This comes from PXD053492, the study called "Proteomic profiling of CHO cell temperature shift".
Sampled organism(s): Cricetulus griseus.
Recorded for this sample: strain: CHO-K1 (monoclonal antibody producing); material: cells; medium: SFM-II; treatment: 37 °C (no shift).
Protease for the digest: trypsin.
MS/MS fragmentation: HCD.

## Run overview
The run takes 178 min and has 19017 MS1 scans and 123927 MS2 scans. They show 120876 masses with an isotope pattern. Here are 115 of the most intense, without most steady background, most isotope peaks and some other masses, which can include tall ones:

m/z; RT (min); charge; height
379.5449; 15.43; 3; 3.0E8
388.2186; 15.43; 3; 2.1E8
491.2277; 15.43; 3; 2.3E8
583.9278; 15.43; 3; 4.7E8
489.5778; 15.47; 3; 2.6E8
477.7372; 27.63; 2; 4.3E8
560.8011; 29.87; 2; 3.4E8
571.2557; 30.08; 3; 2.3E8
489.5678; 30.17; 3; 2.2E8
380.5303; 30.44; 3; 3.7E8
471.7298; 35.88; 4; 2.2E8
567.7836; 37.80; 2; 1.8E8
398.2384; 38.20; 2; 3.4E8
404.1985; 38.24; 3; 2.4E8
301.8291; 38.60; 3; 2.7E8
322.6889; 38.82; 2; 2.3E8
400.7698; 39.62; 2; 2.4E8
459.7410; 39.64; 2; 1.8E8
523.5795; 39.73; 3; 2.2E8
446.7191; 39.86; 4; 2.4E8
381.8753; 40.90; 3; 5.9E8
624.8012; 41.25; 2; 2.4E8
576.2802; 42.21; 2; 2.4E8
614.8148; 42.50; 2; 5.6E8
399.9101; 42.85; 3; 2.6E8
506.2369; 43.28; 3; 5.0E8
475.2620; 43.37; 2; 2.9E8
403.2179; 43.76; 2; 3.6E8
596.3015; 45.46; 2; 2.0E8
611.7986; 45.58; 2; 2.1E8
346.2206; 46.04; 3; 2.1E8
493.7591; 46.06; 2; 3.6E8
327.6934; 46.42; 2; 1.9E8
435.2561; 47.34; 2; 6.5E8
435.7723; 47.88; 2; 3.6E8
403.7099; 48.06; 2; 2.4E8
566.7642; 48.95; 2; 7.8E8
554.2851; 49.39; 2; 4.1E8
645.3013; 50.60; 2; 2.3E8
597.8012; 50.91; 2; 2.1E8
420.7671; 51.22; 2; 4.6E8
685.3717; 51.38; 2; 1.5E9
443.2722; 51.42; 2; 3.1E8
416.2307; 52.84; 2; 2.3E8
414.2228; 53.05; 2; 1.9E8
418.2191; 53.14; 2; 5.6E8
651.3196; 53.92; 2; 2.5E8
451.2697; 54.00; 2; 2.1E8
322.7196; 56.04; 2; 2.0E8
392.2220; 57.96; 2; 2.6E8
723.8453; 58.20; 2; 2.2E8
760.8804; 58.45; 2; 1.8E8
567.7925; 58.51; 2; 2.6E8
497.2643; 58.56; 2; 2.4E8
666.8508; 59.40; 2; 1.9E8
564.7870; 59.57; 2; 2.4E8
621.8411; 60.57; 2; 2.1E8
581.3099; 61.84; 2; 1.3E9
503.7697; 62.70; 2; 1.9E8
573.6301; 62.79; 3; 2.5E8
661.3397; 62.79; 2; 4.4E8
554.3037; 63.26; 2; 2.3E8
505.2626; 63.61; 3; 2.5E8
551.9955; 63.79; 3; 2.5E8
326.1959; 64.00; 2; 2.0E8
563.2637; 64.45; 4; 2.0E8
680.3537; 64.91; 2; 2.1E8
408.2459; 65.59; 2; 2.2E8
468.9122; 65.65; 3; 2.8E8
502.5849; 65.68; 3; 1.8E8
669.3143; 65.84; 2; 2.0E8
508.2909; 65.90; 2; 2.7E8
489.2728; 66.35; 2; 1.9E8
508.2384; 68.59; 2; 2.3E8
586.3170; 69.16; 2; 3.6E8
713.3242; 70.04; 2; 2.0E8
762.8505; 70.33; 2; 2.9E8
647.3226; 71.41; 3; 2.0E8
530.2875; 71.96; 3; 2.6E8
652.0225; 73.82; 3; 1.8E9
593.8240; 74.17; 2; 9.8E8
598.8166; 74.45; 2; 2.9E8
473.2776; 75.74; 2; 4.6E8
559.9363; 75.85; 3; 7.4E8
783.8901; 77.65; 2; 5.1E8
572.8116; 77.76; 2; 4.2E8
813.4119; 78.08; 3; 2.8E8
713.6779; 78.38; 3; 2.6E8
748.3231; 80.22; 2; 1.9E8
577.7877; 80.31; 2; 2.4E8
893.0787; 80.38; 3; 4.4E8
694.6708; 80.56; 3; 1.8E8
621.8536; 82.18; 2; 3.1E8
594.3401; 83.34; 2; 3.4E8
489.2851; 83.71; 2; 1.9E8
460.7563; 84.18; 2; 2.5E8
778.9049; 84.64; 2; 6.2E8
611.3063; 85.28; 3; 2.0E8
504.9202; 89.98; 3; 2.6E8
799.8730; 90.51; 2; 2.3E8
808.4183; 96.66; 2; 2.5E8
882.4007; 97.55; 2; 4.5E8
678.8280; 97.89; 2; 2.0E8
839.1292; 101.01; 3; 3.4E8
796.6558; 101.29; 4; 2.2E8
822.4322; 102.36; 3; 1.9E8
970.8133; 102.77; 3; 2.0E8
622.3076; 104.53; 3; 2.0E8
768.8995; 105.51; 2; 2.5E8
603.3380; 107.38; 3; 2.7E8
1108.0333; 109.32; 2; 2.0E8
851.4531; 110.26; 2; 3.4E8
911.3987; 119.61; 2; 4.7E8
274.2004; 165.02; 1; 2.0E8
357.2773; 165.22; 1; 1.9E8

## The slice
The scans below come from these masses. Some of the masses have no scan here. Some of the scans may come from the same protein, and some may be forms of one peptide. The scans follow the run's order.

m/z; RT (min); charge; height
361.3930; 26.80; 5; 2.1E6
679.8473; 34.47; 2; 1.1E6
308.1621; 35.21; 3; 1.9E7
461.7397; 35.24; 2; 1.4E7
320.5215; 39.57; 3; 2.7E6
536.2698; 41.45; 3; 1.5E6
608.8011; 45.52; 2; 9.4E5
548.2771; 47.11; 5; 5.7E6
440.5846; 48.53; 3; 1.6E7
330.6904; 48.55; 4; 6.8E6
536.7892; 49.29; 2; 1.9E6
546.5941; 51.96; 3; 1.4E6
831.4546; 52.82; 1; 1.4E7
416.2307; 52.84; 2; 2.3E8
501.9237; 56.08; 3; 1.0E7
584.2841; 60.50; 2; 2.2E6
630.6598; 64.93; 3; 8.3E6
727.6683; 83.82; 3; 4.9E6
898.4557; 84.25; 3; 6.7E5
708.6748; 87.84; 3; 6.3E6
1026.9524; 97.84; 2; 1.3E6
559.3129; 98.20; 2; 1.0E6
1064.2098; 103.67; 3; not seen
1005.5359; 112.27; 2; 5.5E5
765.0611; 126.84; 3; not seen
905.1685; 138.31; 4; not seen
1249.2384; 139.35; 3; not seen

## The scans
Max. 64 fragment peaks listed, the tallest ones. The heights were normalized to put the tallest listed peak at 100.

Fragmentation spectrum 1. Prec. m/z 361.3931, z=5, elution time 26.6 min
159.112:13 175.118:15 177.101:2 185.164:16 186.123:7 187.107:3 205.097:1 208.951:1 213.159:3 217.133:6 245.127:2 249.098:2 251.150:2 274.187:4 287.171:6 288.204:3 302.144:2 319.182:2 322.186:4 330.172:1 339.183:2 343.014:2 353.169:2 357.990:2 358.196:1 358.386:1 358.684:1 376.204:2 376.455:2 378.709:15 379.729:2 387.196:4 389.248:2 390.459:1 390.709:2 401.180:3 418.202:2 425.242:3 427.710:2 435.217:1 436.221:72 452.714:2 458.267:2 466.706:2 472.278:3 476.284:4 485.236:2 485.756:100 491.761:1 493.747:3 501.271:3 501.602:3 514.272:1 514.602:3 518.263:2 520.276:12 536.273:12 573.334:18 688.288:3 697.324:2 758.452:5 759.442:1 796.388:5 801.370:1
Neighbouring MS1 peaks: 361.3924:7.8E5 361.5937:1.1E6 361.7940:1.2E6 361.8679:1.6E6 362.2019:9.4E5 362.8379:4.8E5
Fragment matches: {"y1 +R": 175.118, "y2 +I": 288.204, "y3 +T": 389.248, "y4 +S": 476.284, "y5 +P": 573.334, "y5++": 287.171, "y7 +GK": 758.452, "y7++": 379.729, "y11+++": 425.242, "y14+++ +GGN": 501.271, "y15+++ +G": 520.276, "b2 +PF": 245.127, "b3 +G": 302.144, "b9++": 466.706, "y3-H2O++": 186.123, "y4-H2O": 458.267, "a2": 217.133, "prec-NH3^5": 357.990, "y14+++ iso1": 501.602}
Best hit: PFGGGNHQHIGKPSTIR, near certain
Source protein: Large ribosomal subunit protein uL2 (Rpl8, A0A8C2QD22)

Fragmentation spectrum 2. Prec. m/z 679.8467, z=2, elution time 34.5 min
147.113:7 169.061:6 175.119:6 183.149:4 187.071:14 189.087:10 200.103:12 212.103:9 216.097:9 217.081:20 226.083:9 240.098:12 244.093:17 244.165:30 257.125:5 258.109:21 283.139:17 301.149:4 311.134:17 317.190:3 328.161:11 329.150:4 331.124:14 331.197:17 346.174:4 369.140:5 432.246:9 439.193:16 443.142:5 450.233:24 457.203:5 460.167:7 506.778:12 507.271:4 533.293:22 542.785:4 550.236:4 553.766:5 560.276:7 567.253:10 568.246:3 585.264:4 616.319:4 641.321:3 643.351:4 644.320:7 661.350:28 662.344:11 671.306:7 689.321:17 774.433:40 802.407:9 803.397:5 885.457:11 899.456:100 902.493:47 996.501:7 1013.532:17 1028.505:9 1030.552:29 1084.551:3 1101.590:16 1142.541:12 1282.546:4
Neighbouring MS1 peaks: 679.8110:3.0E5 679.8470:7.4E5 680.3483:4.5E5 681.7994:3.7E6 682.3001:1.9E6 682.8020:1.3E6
Fragment matches: {"y1 +K": 147.113, "y2 +P": 244.165, "y3 +S": 331.197, "y4 +T": 432.246, "y5 +T": 533.293, "y6 +Q": 661.350, "y7 +L": 774.433, "y8 +Q": 902.493, "y9 +Q": 1030.552, "y10 +A": 1101.590, "b2 +EG": 187.071, "b3 +A": 258.109, "b5 +AQ": 457.203, "b6 +Q": 585.264, "b10": 1028.505, "y6-NH3": 644.320, "y9-NH3": 1013.532, "y9-H2O++": 506.778, "y9-NH3++": 507.271, "y10-NH3++": 542.785, "b2-H2O": 169.061, "b3-H2O": 240.098, "b4-H2O": 311.134, "b5-H2O": 439.193, "b6-H2O": 567.253, "int(TS)": 189.087, "int(AQ)": 200.103, "int(QQ)": 257.125, "int(AQQ)": 328.161}
Best hit: EGAAQQLQTTSPK, near certain
Source protein: RNA-binding protein 26 (Rbm26, A0A9J7JAC0)
Probable co-eluting peptide: SENEPIENEAAR/2 at m/z 679.81, with y1 175.119, b2 217.081, b3 331.124, b4 460.167, y5 560.276, y6 689.321, y7 802.407, y8 899.456, y10 1142.541

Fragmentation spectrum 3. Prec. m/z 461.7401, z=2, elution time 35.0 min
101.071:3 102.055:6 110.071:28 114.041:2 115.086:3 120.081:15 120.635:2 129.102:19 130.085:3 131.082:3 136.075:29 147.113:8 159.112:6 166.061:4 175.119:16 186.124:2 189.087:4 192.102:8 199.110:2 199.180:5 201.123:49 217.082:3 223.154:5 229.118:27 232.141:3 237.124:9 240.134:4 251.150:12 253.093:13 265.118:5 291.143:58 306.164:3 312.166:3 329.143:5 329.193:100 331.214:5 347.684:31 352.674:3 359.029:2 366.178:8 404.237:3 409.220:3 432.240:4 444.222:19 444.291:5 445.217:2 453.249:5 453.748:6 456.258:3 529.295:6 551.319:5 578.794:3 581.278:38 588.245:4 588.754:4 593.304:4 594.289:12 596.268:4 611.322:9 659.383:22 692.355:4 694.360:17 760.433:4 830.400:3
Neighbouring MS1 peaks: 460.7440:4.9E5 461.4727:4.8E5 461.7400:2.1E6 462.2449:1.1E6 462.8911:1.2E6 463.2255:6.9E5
Fragment matches: {"y1 +R": 175.119, "y2 +G": 232.141, "y3 +P": 329.193, "y4 +D": 444.222, "y5 +H": 581.278, "y5++": 291.143, "y6 +I": 694.360, "y6++": 347.684, "b2 +DI": 229.118, "b4++ +IH": 240.134, "b5 +D": 594.289, "y3-NH3": 312.166, "a2": 201.123, "int(IH-CO)": 223.154, "int(IH)": 251.150, "int(HD)": 253.093, "int(IHD)": 366.178, "imm H": 110.071}
Best hit: DIIHDPGR, near certain
Source protein: Large ribosomal subunit protein uL2 (Rpl8, A0A8C2QD22)

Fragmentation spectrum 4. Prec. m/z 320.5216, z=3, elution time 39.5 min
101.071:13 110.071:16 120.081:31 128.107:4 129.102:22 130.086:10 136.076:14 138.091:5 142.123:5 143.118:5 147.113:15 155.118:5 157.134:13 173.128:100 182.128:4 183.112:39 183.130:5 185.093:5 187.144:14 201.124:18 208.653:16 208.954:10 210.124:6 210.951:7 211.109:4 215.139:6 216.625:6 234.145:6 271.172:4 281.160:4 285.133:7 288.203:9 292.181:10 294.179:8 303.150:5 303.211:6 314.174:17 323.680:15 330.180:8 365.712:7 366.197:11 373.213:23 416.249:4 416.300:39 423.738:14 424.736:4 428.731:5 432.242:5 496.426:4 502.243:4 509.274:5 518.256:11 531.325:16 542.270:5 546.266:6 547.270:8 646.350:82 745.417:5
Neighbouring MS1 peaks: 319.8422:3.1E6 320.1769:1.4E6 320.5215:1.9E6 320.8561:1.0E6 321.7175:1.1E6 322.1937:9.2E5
Fragment matches: {"y1 +K": 147.113, "y2 +R": 303.211, "y3 +I": 416.300, "y3++": 208.653, "y4 +D": 531.325, "y5 +D": 646.350, "y5++": 323.680, "y6 +V": 745.417, "y6++": 373.213, "y7++ +T": 423.738, "b2 +LT": 215.139, "y1-H2O": 129.102, "y1-NH3": 130.086, "a2": 187.144}
Best hit: LTVDDIRK, near certain
Source protein: Glucose-6-phosphate 1-dehydrogenase (G6PD, O55044)

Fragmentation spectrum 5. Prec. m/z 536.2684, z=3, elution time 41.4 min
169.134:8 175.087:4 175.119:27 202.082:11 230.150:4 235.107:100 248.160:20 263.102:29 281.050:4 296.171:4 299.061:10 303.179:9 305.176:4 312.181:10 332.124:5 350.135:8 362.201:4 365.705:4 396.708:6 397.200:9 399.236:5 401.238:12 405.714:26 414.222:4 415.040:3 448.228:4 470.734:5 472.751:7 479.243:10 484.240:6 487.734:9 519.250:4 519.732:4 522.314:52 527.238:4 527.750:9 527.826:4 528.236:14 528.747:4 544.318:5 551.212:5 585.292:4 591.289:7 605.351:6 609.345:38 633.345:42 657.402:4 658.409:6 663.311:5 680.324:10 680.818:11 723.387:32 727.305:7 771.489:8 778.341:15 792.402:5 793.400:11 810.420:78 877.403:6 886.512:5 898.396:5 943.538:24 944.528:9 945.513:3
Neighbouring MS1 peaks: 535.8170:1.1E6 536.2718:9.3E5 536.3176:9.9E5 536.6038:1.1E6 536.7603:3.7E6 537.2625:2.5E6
Fragment matches: {"y2 +TK": 248.160, "y5 +WND": 663.311, "y6 +D": 778.341, "y7 +V": 877.403, "y8++ +P": 487.734, "b3 +IER": 399.236, "b5 +PH": 633.345, "b6++ +P": 365.705, "b8++ +VD": 472.751, "b11++ +WND": 680.324, "y2-H2O": 230.150, "a5": 605.351}
Best hit: IERPHPVDWNDTK, near certain
Source protein: ATP-dependent DNA/RNA helicase DHX36 (Dhx36, A0A8C2M474)

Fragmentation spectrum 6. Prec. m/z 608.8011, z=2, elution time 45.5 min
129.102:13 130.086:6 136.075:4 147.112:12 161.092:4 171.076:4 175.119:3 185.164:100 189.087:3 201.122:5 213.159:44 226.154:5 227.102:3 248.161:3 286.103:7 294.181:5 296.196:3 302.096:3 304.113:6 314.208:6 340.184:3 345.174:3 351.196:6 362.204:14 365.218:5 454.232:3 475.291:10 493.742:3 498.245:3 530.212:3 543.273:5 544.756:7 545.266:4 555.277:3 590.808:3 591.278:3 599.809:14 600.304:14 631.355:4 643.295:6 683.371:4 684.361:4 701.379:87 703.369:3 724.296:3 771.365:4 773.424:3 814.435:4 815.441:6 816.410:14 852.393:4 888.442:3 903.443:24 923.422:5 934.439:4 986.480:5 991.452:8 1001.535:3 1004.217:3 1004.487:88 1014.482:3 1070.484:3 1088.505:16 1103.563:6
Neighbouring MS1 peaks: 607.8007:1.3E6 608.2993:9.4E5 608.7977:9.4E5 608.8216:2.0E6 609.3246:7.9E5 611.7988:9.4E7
Fragment matches: {"y1 +K": 147.112, "y2 +F": 294.181, "y3 +A": 365.218, "y7": 771.365, "y8 +Y": 934.439, "y9 +G": 991.452, "y10 +P": 1088.505, "y10++": 544.756, "b2 +KP": 226.154, "b8": 852.393, "b9 +A": 923.422, "b10 +F": 1070.484, "y1-H2O": 129.102, "y1-NH3": 130.086, "imm Y": 136.075}
Best hit: KPGYGAYDAFK, near certain
Source protein: Eukaryotic translation initiation factor 2 subunit 1 (Eif2s1, G3H1M4)
Probable co-eluting peptide: LVTSDPEINTK/2 at m/z 608.82, with b2 213.159, y2 248.161, b3 314.208, y3 362.204, y4 475.291, y6 701.379, y7 816.410, y8 903.443, y9 1004.487, y10 1103.563

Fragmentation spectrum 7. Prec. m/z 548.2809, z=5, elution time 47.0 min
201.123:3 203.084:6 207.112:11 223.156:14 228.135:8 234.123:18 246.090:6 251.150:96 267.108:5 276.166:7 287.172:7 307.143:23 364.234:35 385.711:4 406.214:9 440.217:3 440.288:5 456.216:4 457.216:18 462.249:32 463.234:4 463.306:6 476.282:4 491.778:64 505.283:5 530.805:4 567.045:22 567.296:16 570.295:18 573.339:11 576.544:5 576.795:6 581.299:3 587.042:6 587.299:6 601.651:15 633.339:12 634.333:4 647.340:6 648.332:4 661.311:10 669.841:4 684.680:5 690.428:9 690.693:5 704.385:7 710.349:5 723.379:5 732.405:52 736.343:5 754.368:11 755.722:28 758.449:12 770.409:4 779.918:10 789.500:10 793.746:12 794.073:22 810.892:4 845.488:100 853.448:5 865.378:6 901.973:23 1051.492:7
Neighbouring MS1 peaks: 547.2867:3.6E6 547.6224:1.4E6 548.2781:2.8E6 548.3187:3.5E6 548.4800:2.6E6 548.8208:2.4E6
Relative to scan 1, the neutral mass is about 934.44 Da heavier. Recurring here: scan 1's y4, y5, y5++ and y7.
Fragment matches: {"y4": 476.282, "y5 +P": 573.339, "y5++": 287.172, "y7 +GK": 758.449, "y15++": 779.918, "y16++ +F": 853.448, "y17++ +P": 901.973, "y17+++": 601.651, "y18+++ +H": 647.340, "y20+++ +VE": 723.379, "y21+++ +P": 755.722, "y22+++ +N": 793.746, "b3 +GVA": 228.135}
Best hit: GVAMNPVEHPFGGGNHQHIGKPSTIR, very likely
Source protein: Large ribosomal subunit protein uL2 (Rpl8, A0A8C2QD22)
Probable co-eluting peptide: LHIVQVVC(+57.02)K/2 at m/z 548.32, with b2 251.150, y2 307.143, b3 364.234, y3 406.214, b4 463.306, y4 505.283, y5 633.339, b6 690.428, y6 732.405, b7 789.500, y7 845.488

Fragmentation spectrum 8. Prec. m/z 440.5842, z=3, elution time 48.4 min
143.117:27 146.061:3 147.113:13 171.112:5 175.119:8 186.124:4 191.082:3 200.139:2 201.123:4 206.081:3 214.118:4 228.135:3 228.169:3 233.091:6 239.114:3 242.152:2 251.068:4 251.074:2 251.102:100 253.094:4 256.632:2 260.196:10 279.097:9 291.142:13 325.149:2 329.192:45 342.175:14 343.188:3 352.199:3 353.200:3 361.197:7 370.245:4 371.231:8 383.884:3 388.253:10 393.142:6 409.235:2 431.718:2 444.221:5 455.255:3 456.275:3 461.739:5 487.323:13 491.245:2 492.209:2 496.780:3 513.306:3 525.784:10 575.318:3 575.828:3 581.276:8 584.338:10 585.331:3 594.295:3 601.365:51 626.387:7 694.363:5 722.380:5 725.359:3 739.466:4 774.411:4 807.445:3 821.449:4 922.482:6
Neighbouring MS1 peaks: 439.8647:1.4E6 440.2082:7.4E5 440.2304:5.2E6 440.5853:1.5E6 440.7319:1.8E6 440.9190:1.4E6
Compared with scan 3, this peptide measures about 397.27 Da heavier. The peaks in common include scan 3's y1, y3, y4, y5, y5++ and y6. Shifted by that mass: that scan's b2 to 626.387 (b6 here).
Fragment matches: {"y1 +R": 175.119, "y3 +PG": 329.192, "y4 +D": 444.221, "y5 +H": 581.276, "y5++": 291.142, "y6 +I": 694.363, "y7 +I": 807.445, "y8 +D": 922.482, "y8++": 461.739, "y9++ +K": 525.784, "y10++ +V": 575.318, "y10+++": 383.884, "b2 +GI": 171.112, "b5 +VKD": 513.306, "b6 +I": 626.387, "b7 +I": 739.466, "b7++": 370.245, "a2": 143.117}
Best hit: GIVKDIIHDPGR, near certain
Source protein: Large ribosomal subunit protein uL2 (Rpl8, A0A8C2QD22)
Probable co-eluting peptide: DYNVQIK/2 at m/z 440.23, with y1 147.113, y2 260.196, b2 279.097, y3 388.253, b3 393.142, y4 487.323, b4 492.209, y5 601.365

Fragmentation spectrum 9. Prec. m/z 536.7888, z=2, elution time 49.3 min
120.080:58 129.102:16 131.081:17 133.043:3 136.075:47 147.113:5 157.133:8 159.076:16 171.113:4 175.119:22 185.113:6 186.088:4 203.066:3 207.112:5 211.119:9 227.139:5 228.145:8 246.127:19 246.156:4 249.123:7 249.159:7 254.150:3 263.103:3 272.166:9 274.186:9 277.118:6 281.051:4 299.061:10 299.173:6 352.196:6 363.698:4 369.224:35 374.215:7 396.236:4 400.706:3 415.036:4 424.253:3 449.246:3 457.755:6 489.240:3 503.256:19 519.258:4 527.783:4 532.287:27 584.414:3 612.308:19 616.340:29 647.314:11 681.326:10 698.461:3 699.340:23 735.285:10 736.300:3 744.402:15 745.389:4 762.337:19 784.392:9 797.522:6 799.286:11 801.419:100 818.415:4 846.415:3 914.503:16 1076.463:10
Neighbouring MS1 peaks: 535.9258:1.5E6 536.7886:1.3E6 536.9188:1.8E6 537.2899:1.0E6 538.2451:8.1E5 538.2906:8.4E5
Fragment matches: {"y1 +R": 175.119, "y2 +A": 246.156, "y3 +Q": 374.215, "y4 +E": 503.256, "y5 +L": 616.340, "y6 +Q": 744.402, "y7 +G": 801.419, "y8 +I": 914.503, "y8++": 457.755, "b2 +SA": 159.076, "y6-H2O++": 363.698, "y7-NH3": 784.392, "y8-NH3++": 449.246, "b3-H2O": 254.150, "a2": 131.081, "prec-H2O++": 527.783, "int(IGQ)": 299.173}
Best hit: SAIGQLEQAR, near certain
Source protein: Protein PML (I79_008968, G3HEI4)
Probable co-eluting peptide: ARPATDSFDDYPPR/3 at m/z 536.58, with b2 228.145, y3 369.224, b4 396.236, y4 532.287, b6 612.308, y5 647.314, b7 699.340, y6 762.337, b10 1076.463

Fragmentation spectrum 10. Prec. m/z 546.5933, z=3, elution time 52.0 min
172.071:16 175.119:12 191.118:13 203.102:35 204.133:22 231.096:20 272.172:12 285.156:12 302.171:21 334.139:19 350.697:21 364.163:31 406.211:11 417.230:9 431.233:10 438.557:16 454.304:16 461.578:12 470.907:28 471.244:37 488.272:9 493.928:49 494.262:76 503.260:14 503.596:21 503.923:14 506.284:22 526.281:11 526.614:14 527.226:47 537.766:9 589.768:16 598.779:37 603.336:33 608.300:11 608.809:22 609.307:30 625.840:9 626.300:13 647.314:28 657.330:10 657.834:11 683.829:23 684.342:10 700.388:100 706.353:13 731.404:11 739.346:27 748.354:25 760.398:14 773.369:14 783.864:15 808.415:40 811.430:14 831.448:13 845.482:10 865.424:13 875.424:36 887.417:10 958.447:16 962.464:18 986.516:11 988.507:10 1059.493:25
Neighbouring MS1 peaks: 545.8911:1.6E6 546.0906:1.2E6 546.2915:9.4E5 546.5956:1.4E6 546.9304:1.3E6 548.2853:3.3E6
Fragment matches: {"y2 +GK": 204.133, "y3 +C(+57.02)": 364.163, "y4 +Y": 527.226, "y5 +V": 626.300, "y6 +F": 773.369, "y8 +GQ": 958.447, "y9 +T": 1059.493, "y10++ +H": 598.779, "y12++ +GI": 683.829, "y13++ +E": 748.354, "y14++ +A": 783.864, "b9": 865.424, "y10-H2O++": 589.768, "y13-H2O++": 739.346}
Best hit: AAEGIHTGQFVYC(+57.02)GK, near certain
Source protein: Large ribosomal subunit protein uL2 (Rpl8, A0A8C2QD22)

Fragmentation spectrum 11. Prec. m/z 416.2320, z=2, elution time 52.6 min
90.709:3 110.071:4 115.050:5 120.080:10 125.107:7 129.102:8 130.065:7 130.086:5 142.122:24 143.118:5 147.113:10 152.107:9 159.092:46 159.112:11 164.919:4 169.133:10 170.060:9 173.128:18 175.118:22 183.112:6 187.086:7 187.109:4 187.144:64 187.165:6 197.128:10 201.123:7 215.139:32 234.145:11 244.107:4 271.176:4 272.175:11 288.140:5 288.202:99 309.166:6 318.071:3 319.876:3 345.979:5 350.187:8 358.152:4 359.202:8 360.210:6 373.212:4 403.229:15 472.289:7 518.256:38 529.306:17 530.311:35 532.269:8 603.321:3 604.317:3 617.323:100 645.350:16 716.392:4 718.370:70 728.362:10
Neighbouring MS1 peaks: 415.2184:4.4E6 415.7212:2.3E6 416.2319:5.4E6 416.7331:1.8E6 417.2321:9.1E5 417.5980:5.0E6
Compared with scan 4, this peptide measures about 128.09 Da lighter. Shared peaks include scan 4's b2. Shifted by that mass: scan 4's y2 to 175.118 (y1 here), y3 to 288.202 (y2 here), y4 to 403.229 (y3 here), y5 to 518.256 (y4 here), y6 to 617.323 (y5 here).
Fragment matches: {"y1 +R": 175.118, "y2 +I": 288.202, "y3 +D": 403.229, "y4 +D": 518.256, "y5 +V": 617.323, "y5++": 309.166, "y6 +T": 718.370, "b2 +LT": 215.139, "y2-NH3": 271.176, "b2-H2O": 197.128, "a2": 187.144, "int(TV-CO)": 173.128, "int(TV-H2O)": 183.112, "int(TV)": 201.123}
Best hit: LTVDDIR, near certain
Source protein: Glucose-6-phosphate 1-dehydrogenase (G6PD, O55044)

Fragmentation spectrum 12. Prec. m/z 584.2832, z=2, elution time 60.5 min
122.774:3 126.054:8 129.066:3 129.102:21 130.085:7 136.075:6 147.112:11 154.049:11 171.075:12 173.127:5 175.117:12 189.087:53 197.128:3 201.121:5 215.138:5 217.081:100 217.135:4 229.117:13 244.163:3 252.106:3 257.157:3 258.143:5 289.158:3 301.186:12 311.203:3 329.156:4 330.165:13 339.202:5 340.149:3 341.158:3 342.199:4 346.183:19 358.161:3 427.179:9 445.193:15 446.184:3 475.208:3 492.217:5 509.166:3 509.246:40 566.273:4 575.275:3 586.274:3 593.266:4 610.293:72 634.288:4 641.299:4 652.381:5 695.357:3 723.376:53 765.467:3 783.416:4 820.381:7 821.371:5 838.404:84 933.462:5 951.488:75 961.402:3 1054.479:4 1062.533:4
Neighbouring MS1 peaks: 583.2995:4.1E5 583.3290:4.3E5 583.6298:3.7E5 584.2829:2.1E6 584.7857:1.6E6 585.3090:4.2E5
Fragment matches: {"y1 +R": 175.117, "y2 +N": 289.158, "y3 +G": 346.183, "y4 +Y": 509.246, "y5 +T": 610.293, "y6 +L": 723.376, "y7 +D": 838.404, "y8 +L": 951.488, "b2 +SE": 217.081, "b3 +L": 330.165, "b4 +D": 445.193, "y3-NH3": 329.156, "y4-NH3": 492.217, "y5-NH3": 593.266, "y7-NH3": 821.371, "b4-H2O": 427.179, "a2": 189.087, "prec-H2O++": 575.275, "int(LT-H2O)": 197.128, "int(LD-CO)": 201.121, "int(LT)": 215.138, "int(LD)": 229.117, "int(ELD-H2O)": 340.149, "int(LDL)": 342.199, "int(ELD)": 358.161, "imm Y": 136.075}
Best hit: SELDLTYGNR, near certain
Source protein: Glucose-6-phosphate 1-dehydrogenase (G6PD, O55044)

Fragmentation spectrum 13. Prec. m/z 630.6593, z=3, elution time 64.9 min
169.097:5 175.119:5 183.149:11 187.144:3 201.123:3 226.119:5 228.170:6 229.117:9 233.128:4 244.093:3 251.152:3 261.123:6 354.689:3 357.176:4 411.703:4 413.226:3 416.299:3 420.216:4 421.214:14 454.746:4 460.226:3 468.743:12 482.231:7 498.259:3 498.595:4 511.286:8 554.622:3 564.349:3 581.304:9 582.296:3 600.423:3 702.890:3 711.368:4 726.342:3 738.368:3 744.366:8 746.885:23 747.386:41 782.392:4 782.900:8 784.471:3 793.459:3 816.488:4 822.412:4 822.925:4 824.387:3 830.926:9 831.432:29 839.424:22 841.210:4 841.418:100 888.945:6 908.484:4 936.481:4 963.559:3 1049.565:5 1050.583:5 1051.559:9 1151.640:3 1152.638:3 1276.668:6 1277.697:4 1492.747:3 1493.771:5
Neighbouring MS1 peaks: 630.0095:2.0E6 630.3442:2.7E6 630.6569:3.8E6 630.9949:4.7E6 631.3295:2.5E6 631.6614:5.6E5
Fragment matches: {"y1 +R": 175.119, "y4 +YGS": 482.231, "y5 +V": 581.304, "y6 +Y": 744.366, "y7 +P": 841.418, "y7++": 421.214, "y9 +PI": 1051.559, "y11 +PQ": 1276.668, "y12++ +K": 702.890, "y14++ +QE": 831.432, "y14+++": 554.622, "y15++ +D": 888.945, "b2 +ID": 229.117, "b3 +Q": 357.176, "b6 +EKP": 711.368, "b7 +Q": 839.424, "b7++": 420.216, "b8 +P": 936.481, "b8++": 468.743, "b9 +I": 1049.565, "y7-NH3": 824.387, "y14-NH3++": 822.925, "b7-NH3++": 411.703, "b8-NH3++": 460.226, "a2": 201.123, "a8": 908.484, "int(PQ)": 226.119, "int(PY-CO)": 233.128, "int(DQ)": 244.093, "int(PY)": 261.123}
Best hit: IDQEKPQPIPYVYGSR, near certain
Source protein: Glucose-6-phosphate 1-dehydrogenase (G6PD, O55044)

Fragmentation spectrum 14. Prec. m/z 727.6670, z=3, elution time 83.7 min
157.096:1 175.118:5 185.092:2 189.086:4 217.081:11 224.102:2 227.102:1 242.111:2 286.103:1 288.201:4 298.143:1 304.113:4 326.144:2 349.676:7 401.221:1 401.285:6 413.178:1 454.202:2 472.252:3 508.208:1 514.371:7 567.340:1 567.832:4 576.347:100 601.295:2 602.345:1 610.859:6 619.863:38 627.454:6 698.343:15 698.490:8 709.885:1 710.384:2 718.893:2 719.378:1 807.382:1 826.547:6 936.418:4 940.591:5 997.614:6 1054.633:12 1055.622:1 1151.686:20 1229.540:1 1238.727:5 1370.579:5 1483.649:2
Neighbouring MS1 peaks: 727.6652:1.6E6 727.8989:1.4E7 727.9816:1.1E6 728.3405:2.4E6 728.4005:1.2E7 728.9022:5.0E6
Fragment matches: {"y1 +R": 175.118, "y3 +PE": 401.221, "y4 +A": 472.252, "y5 +E": 601.295, "y6 +P": 698.343, "y6++": 349.676, "b7": 807.382, "b8 +E": 936.418, "b12": 1370.579, "b13 +I": 1483.649}
Best hit: KEDGTLYEFGDDIPEAPER, very likely
Source protein: Asparagine--tRNA ligase, cytoplasmic (Nars1, A0A8C2NAQ1)
Probable co-eluting peptide: SESPGGNQALLLLR/2 at m/z 727.90, with b2 217.081, y2 288.201, b3 304.113, y3 401.285, y4 514.371, y5 627.454, y6 698.490, y7 826.547, y8 940.591, y9 997.614, y10 1054.633, y11 1151.686

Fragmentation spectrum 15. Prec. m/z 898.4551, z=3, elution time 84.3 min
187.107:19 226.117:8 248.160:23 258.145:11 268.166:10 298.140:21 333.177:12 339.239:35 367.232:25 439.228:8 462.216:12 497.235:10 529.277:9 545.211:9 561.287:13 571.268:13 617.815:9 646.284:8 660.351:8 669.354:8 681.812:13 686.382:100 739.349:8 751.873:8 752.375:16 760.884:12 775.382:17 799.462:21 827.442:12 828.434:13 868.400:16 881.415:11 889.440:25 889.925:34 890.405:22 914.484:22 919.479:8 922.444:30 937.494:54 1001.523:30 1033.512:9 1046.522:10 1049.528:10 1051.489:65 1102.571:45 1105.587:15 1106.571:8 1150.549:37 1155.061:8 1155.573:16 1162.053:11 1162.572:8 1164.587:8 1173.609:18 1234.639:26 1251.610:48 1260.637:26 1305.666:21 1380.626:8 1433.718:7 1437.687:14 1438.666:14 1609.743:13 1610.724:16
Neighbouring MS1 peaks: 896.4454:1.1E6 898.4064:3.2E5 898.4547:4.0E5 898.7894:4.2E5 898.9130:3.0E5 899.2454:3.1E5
Fragment matches: {"y2 +TK": 248.160, "y6": 686.382, "y7 +L": 799.462, "y8 +D": 914.484, "y9 +S": 1001.523, "y10 +T": 1102.571, "y11 +A": 1173.609, "y12 +S": 1260.637, "b3 +LGP": 268.166, "b4 +V": 367.232, "b10": 937.494, "b12 +PA": 1105.587, "b13 +E": 1234.639, "b14 +A": 1305.666, "b15 +Q": 1433.718, "y6-NH3": 669.354, "y23-H2O++": 1155.061, "b10-H2O": 919.479, "a4": 339.239, "int(PQ)": 226.117, "int(GTV)": 258.145, "int(EPA)": 298.140, "int(PQNV)": 439.228, "int(PAEAQ)": 497.235, "int(PSGTVE)": 571.268, "y23-H2O++ iso1": 1155.573}
Best hit: LGPVPSGTVEPAEAQSATSDLPQNVTK, near certain
Source protein: RNA-binding protein 26 (Rbm26, A0A9J7JAC0)

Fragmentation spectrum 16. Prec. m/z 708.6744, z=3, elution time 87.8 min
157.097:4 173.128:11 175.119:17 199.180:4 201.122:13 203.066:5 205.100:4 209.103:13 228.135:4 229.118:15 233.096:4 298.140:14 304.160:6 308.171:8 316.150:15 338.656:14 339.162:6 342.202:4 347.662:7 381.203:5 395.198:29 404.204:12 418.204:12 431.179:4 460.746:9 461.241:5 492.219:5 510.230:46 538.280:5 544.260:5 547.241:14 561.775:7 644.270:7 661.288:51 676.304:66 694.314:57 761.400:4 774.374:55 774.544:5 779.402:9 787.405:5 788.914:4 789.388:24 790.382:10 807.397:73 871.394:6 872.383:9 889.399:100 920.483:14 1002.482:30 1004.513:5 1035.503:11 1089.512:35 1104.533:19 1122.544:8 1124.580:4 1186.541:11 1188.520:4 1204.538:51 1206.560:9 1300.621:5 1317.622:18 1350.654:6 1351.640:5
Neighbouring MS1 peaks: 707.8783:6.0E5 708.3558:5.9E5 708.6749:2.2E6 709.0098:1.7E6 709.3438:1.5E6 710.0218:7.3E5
Fragment matches: {"y1 +R": 175.119, "y2 +E": 304.160, "y3 +N": 418.204, "y4 +E": 547.241, "y5 +N": 661.288, "y6 +L": 774.374, "y7 +D": 889.399, "y8 +L": 1002.482, "y9 +S": 1089.512, "y10 +D": 1204.538, "y11 +L": 1317.622, "b2 +HA": 209.103, "b3 +V": 308.171, "b4 +S": 395.198, "b5 +D": 510.230, "b7 +PS": 694.314, "b7++": 347.662, "b8 +I": 807.397, "b8++": 404.204, "b9 +L": 920.483, "b9++": 460.746, "b10 +D": 1035.503, "b11 +S": 1122.544, "b11++": 561.775, "b13 +LD": 1350.654, "b15++ +LN": 789.388, "y5-NH3": 644.270, "y7-H2O": 871.394, "y7-NH3": 872.383, "y10-H2O": 1186.541, "b5-H2O": 492.219, "b7-H2O": 676.304, "b7-H2O++": 338.656, "b11-H2O": 1104.533, "a8": 779.402, "int(SI-CO)": 173.128, "int(SI)": 201.122, "int(SD)": 203.066, "int(LN)": 228.135, "int(LD)": 229.118, "int(LDS-H2O)": 298.140, "int(LDS)": 316.150, "int(ILD)": 342.202, "int(DSLD)": 431.179}
Best hit: HAVSDPSILDSLDLNENER, near certain
Source protein: Eukaryotic translation initiation factor 2 subunit 1 (Eif2s1, G3H1M4)

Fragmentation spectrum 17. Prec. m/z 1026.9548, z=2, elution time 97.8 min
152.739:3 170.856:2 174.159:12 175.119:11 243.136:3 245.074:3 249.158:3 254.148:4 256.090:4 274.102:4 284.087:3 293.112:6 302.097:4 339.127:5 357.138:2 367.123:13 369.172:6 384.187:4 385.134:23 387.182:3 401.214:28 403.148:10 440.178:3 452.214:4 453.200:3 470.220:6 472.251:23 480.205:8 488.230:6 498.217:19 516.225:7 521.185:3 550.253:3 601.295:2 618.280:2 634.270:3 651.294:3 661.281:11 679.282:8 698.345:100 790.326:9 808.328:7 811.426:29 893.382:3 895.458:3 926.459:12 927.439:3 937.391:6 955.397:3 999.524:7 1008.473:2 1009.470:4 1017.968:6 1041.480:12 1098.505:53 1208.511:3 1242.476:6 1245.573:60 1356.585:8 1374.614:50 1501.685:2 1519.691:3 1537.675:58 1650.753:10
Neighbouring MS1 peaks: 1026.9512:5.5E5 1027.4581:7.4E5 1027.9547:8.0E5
Compared with scan 14, this peptide measures about 128.08 Da lighter. Shared peaks include that scan's y1, y3, y4, y5 and y6. Shifted by that mass: that scan's b7 to 679.282 (b6 here), b8 to 808.328 (b7 here), b12 to 1242.476 (b11 here).
Fragment matches: {"y1 +R": 175.119, "y3 +PE": 401.214, "y4 +A": 472.251, "y5 +E": 601.295, "y6 +P": 698.345, "y7 +I": 811.426, "y8 +D": 926.459, "y9 +D": 1041.480, "y10 +G": 1098.505, "y11 +F": 1245.573, "y12 +E": 1374.614, "y13 +Y": 1537.675, "y14 +L": 1650.753, "b2 +ED": 245.074, "b3 +G": 302.097, "b4 +T": 403.148, "b5 +L": 516.225, "b6 +Y": 679.282, "b7 +E": 808.328, "b8 +F": 955.397, "b11 +GDD": 1242.476, "y3-NH3": 384.187, "y12-H2O": 1356.585, "b3-H2O": 284.087, "b4-H2O": 385.134, "b5-H2O": 498.217, "b6-H2O": 661.281, "b7-H2O": 790.326, "b8-H2O": 937.391, "a3": 274.102, "a5": 488.230, "a6": 651.294, "int(YE)": 293.112, "int(YEF)": 440.178}
Best hit: EDGTLYEFGDDIPEAPER, near certain
Source protein: Asparagine--tRNA ligase, cytoplasmic (Nars1, A0A8C2NAQ1)

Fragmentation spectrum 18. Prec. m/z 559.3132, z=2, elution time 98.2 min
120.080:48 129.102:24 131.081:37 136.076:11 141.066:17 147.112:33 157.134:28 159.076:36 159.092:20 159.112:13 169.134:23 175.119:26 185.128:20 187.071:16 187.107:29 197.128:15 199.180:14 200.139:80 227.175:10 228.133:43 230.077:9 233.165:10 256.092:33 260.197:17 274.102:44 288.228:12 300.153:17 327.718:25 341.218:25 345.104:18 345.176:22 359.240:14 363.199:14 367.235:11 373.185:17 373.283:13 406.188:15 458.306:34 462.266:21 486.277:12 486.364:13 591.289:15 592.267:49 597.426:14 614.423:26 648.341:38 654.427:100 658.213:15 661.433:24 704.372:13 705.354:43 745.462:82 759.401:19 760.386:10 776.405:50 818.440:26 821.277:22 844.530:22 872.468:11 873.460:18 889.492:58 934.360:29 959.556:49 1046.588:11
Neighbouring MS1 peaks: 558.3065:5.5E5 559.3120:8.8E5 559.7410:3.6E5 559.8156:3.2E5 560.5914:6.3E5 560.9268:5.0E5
Fragment matches: {"y1 +R": 175.119, "y3 +TS": 363.199, "y4 +V": 462.266, "y5 +W": 648.341, "y6 +Q": 776.405, "y7 +L": 889.492, "b2 +NL": 228.133, "b3 +L": 341.218, "y7-NH3": 872.468, "a2": 200.139, "imm W": 159.092}
Best hit: NLLQWVTSR at M+1, very likely
Source protein: Protein farnesyltransferase subunit beta (Churc1, G3HCE1)
Probable co-eluting peptide: SADVLRDTLK/2 at m/z 559.31, with y1 147.112, b2 159.076, y2 260.197, b3 274.102, y6 745.462, y7 844.530, y8 959.556

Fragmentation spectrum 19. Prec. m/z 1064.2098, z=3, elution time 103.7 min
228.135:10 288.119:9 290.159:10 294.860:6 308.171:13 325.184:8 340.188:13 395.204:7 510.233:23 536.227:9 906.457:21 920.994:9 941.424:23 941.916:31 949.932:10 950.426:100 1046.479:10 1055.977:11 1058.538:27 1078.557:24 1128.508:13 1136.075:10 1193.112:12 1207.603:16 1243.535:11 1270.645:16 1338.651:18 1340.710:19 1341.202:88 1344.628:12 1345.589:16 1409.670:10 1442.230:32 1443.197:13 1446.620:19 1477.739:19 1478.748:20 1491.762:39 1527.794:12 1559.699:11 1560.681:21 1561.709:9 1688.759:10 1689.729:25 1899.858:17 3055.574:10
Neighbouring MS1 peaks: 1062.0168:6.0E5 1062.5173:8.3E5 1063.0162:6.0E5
Fragment matches: {"y15++": 920.994, "y18++ +SLD": 1078.557, "y19++ +D": 1136.075, "y23++": 1341.202, "y25++ +SD": 1442.230, "y26++ +V": 1491.762, "b3 +HAV": 308.171, "b4 +S": 395.204, "b5 +D": 510.233, "b3-H2O": 290.159, "prec-NH3+++": 1058.538}
Best hit: HAVSDPSILDSLDLN(+0.98)ENEREVLINNINR, long shot or HAVSDPSILDSLDLNENEREVLINN(+0.98)INR, long shot or HAVSDPSILDSLDLNENEREVLIN(+0.98)NINR, long shot or HAVSDPSILDSLDLNEN(+0.98)EREVLINNINR, long shot
Source protein: Eukaryotic translation initiation factor 2 subunit 1 (Eif2s1, G3H1M4), if the peptide is right

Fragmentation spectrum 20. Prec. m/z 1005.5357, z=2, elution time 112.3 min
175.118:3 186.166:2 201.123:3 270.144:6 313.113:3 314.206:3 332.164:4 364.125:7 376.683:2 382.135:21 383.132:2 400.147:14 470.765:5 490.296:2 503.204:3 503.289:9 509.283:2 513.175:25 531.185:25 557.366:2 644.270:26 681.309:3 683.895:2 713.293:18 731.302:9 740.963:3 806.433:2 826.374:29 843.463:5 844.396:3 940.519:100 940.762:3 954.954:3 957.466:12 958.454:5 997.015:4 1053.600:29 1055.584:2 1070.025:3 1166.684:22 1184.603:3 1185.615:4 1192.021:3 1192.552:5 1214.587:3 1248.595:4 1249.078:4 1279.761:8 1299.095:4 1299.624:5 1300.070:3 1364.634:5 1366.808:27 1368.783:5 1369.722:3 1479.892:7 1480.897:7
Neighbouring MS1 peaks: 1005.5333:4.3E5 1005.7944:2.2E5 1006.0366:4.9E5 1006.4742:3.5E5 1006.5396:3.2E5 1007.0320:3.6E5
Fragment matches: -
Best hit: unassigned

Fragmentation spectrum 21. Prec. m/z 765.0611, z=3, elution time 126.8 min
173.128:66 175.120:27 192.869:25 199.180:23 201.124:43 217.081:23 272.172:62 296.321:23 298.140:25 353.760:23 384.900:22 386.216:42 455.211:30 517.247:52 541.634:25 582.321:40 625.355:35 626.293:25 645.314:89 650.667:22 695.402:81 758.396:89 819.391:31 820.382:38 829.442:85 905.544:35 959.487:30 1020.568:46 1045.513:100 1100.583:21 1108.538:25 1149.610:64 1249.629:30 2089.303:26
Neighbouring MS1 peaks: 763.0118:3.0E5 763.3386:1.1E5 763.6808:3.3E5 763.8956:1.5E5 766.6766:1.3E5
Fragment matches: {"y1 +R": 175.120, "y2 +P": 272.172, "y3 +N": 386.216, "y4 +M": 517.247, "y5 +Q": 645.314, "y6 +L": 758.396, "y7 +A": 829.442, "y9 +SE": 1045.513, "b6": 582.321, "b7 +I": 695.402, "b9 +PL": 905.544, "b10 +D": 1020.568, "b11 +E": 1149.610, "int(SI-CO)": 173.128, "int(SI)": 201.124, "int(SE)": 217.081, "int(PLDE)": 455.211}
Best hit: IPGSINIPLDEVSEALQMNPR, near certain
Source protein: Sulfurtransferase (Tstd3, A0A8C2MQ96)

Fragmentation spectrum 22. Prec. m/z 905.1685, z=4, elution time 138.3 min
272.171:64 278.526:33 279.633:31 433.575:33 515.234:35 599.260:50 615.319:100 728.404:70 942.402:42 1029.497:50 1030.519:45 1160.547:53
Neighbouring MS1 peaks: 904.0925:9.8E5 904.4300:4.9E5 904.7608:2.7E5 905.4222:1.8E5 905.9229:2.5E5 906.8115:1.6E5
Fragment matches: {"y2 +PR": 272.171, "y5 +TNQ": 615.319, "y6 +L": 728.404, "y9 +MDW": 1160.547}
Best hit: GTPPDMPVFTEQMVQQEQLDSVMDWLTNQPR, toss-up
Source protein: a variant or close relative of BOS complex subunit NCLN (I79_013824, G3HSJ1), if the peptide is right

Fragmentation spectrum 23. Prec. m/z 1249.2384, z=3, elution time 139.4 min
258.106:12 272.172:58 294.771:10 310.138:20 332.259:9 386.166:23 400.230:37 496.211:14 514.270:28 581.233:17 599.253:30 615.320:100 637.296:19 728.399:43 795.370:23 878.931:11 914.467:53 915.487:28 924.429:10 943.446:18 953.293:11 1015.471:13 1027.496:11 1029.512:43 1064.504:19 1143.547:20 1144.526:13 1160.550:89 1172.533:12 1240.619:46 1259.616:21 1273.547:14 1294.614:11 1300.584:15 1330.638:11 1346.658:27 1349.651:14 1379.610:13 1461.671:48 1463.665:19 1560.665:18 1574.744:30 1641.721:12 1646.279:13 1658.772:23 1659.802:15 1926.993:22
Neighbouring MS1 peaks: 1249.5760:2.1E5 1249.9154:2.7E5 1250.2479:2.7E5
Fragment matches: {"y2 +PR": 272.172, "y3 +Q": 400.230, "y4 +N": 514.270, "y5 +T": 615.320, "y6 +L": 728.399, "y7 +W": 914.467, "y8 +D": 1029.512, "y9 +M": 1160.550, "y10 +V": 1259.616, "y11 +S": 1346.658, "y12 +D": 1461.671, "y13 +L": 1574.744, "b6": 599.253, "b8 +PV": 795.370, "b11 +FTE": 1172.533, "b12 +Q": 1300.584, "b15 +MQV": 1658.772, "y9-NH3": 1143.547, "b6-H2O": 581.233, "b9-H2O": 924.429, "b15-NH3": 1641.721, "int(EQ)": 258.106, "int(PPD)": 310.138, "int(QQE)": 386.166}
Best hit: GTPPDMPVFTEQMQVQQEQLDSVMDWLTNQPR, near certain
Source protein: BOS complex subunit NCLN (I79_013824, G3HSJ1)

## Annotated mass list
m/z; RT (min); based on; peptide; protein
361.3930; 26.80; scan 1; PFGGGNHQHIGKPSTIR; Rpl8
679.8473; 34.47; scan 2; EGAAQQLQTTSPK; Rbm26
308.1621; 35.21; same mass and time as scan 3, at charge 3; DIIHDPGR; Rpl8
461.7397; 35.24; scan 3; DIIHDPGR; Rpl8
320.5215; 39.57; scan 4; LTVDDIRK; G6PD
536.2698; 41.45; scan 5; IERPHPVDWNDTK; Dhx36
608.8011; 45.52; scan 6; KPGYGAYDAFK; Eif2s1
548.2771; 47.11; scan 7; GVAMNPVEHPFGGGNHQHIGKPSTIR; Rpl8
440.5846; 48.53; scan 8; GIVKDIIHDPGR; Rpl8
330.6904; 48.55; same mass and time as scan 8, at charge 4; GIVKDIIHDPGR; Rpl8
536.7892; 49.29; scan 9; SAIGQLEQAR; Protein PML (G3HEI4)
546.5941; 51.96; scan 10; AAEGIHTGQFVYC(+57.02)GK; Rpl8
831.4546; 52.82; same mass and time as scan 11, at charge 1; LTVDDIR; G6PD
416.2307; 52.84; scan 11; LTVDDIR; G6PD
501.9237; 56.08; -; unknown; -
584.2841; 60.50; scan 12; SELDLTYGNR; G6PD
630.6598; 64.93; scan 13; IDQEKPQPIPYVYGSR; G6PD
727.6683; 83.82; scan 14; KEDGTLYEFGDDIPEAPER; Nars1
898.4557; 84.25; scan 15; LGPVPSGTVEPAEAQSATSDLPQNVTK; Rbm26
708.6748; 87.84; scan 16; HAVSDPSILDSLDLNENER; Eif2s1
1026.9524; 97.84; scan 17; EDGTLYEFGDDIPEAPER; Nars1
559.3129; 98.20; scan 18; NLLQWVTSR at M+1; Churc1
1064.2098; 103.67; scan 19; HAVSDPSILDSLDLN(+0.98)ENEREVLINNINR (only a guess); Eif2s1, if the peptide is right
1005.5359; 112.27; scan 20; unknown; -
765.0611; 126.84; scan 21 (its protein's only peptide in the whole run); IPGSINIPLDEVSEALQMNPR; Tstd3 (rests on one peptide)
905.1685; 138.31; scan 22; GTPPDMPVFTEQMVQQEQLDSVMDWLTNQPR (uncertain); a variant or close relative of BOS complex subunit NCLN (G3HSJ1), if the peptide is right
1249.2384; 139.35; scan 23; GTPPDMPVFTEQMQVQQEQLDSVMDWLTNQPR; BOS complex subunit NCLN (G3HSJ1)

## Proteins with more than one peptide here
- Scans 1, 3, 7, 8 and 10: 5 peptides of Large ribosomal subunit protein uL2 (Rpl8, A0A8C2QD22). These scans cover residues 43-54, 78-92 and 208-233 of its 264 residues.
- Scans 2 and 15: 2 peptides of RNA-binding protein 26 (Rbm26, A0A9J7JAC0). These scans cover residues 616-628 and 650-676 of its 1017 residues.
- Scans 4, 11, 12 and 13: 4 peptides of Glucose-6-phosphate 1-dehydrogenase (G6PD, O55044). These scans cover residues 75-82, 418-427 and 472-487 of its 515 residues.
- Scans 6 and 16: 2 peptides of Eukaryotic translation initiation factor 2 subunit 1 (Eif2s1, G3H1M4). These scans cover residues 144-173 of its 315 residues. Scan 19 may belong here too.
- Scans 14 and 17: 2 peptides of Asparagine--tRNA ligase, cytoplasmic (Nars1, A0A8C2NAQ1). These scans cover residues 418-436 of its 559 residues.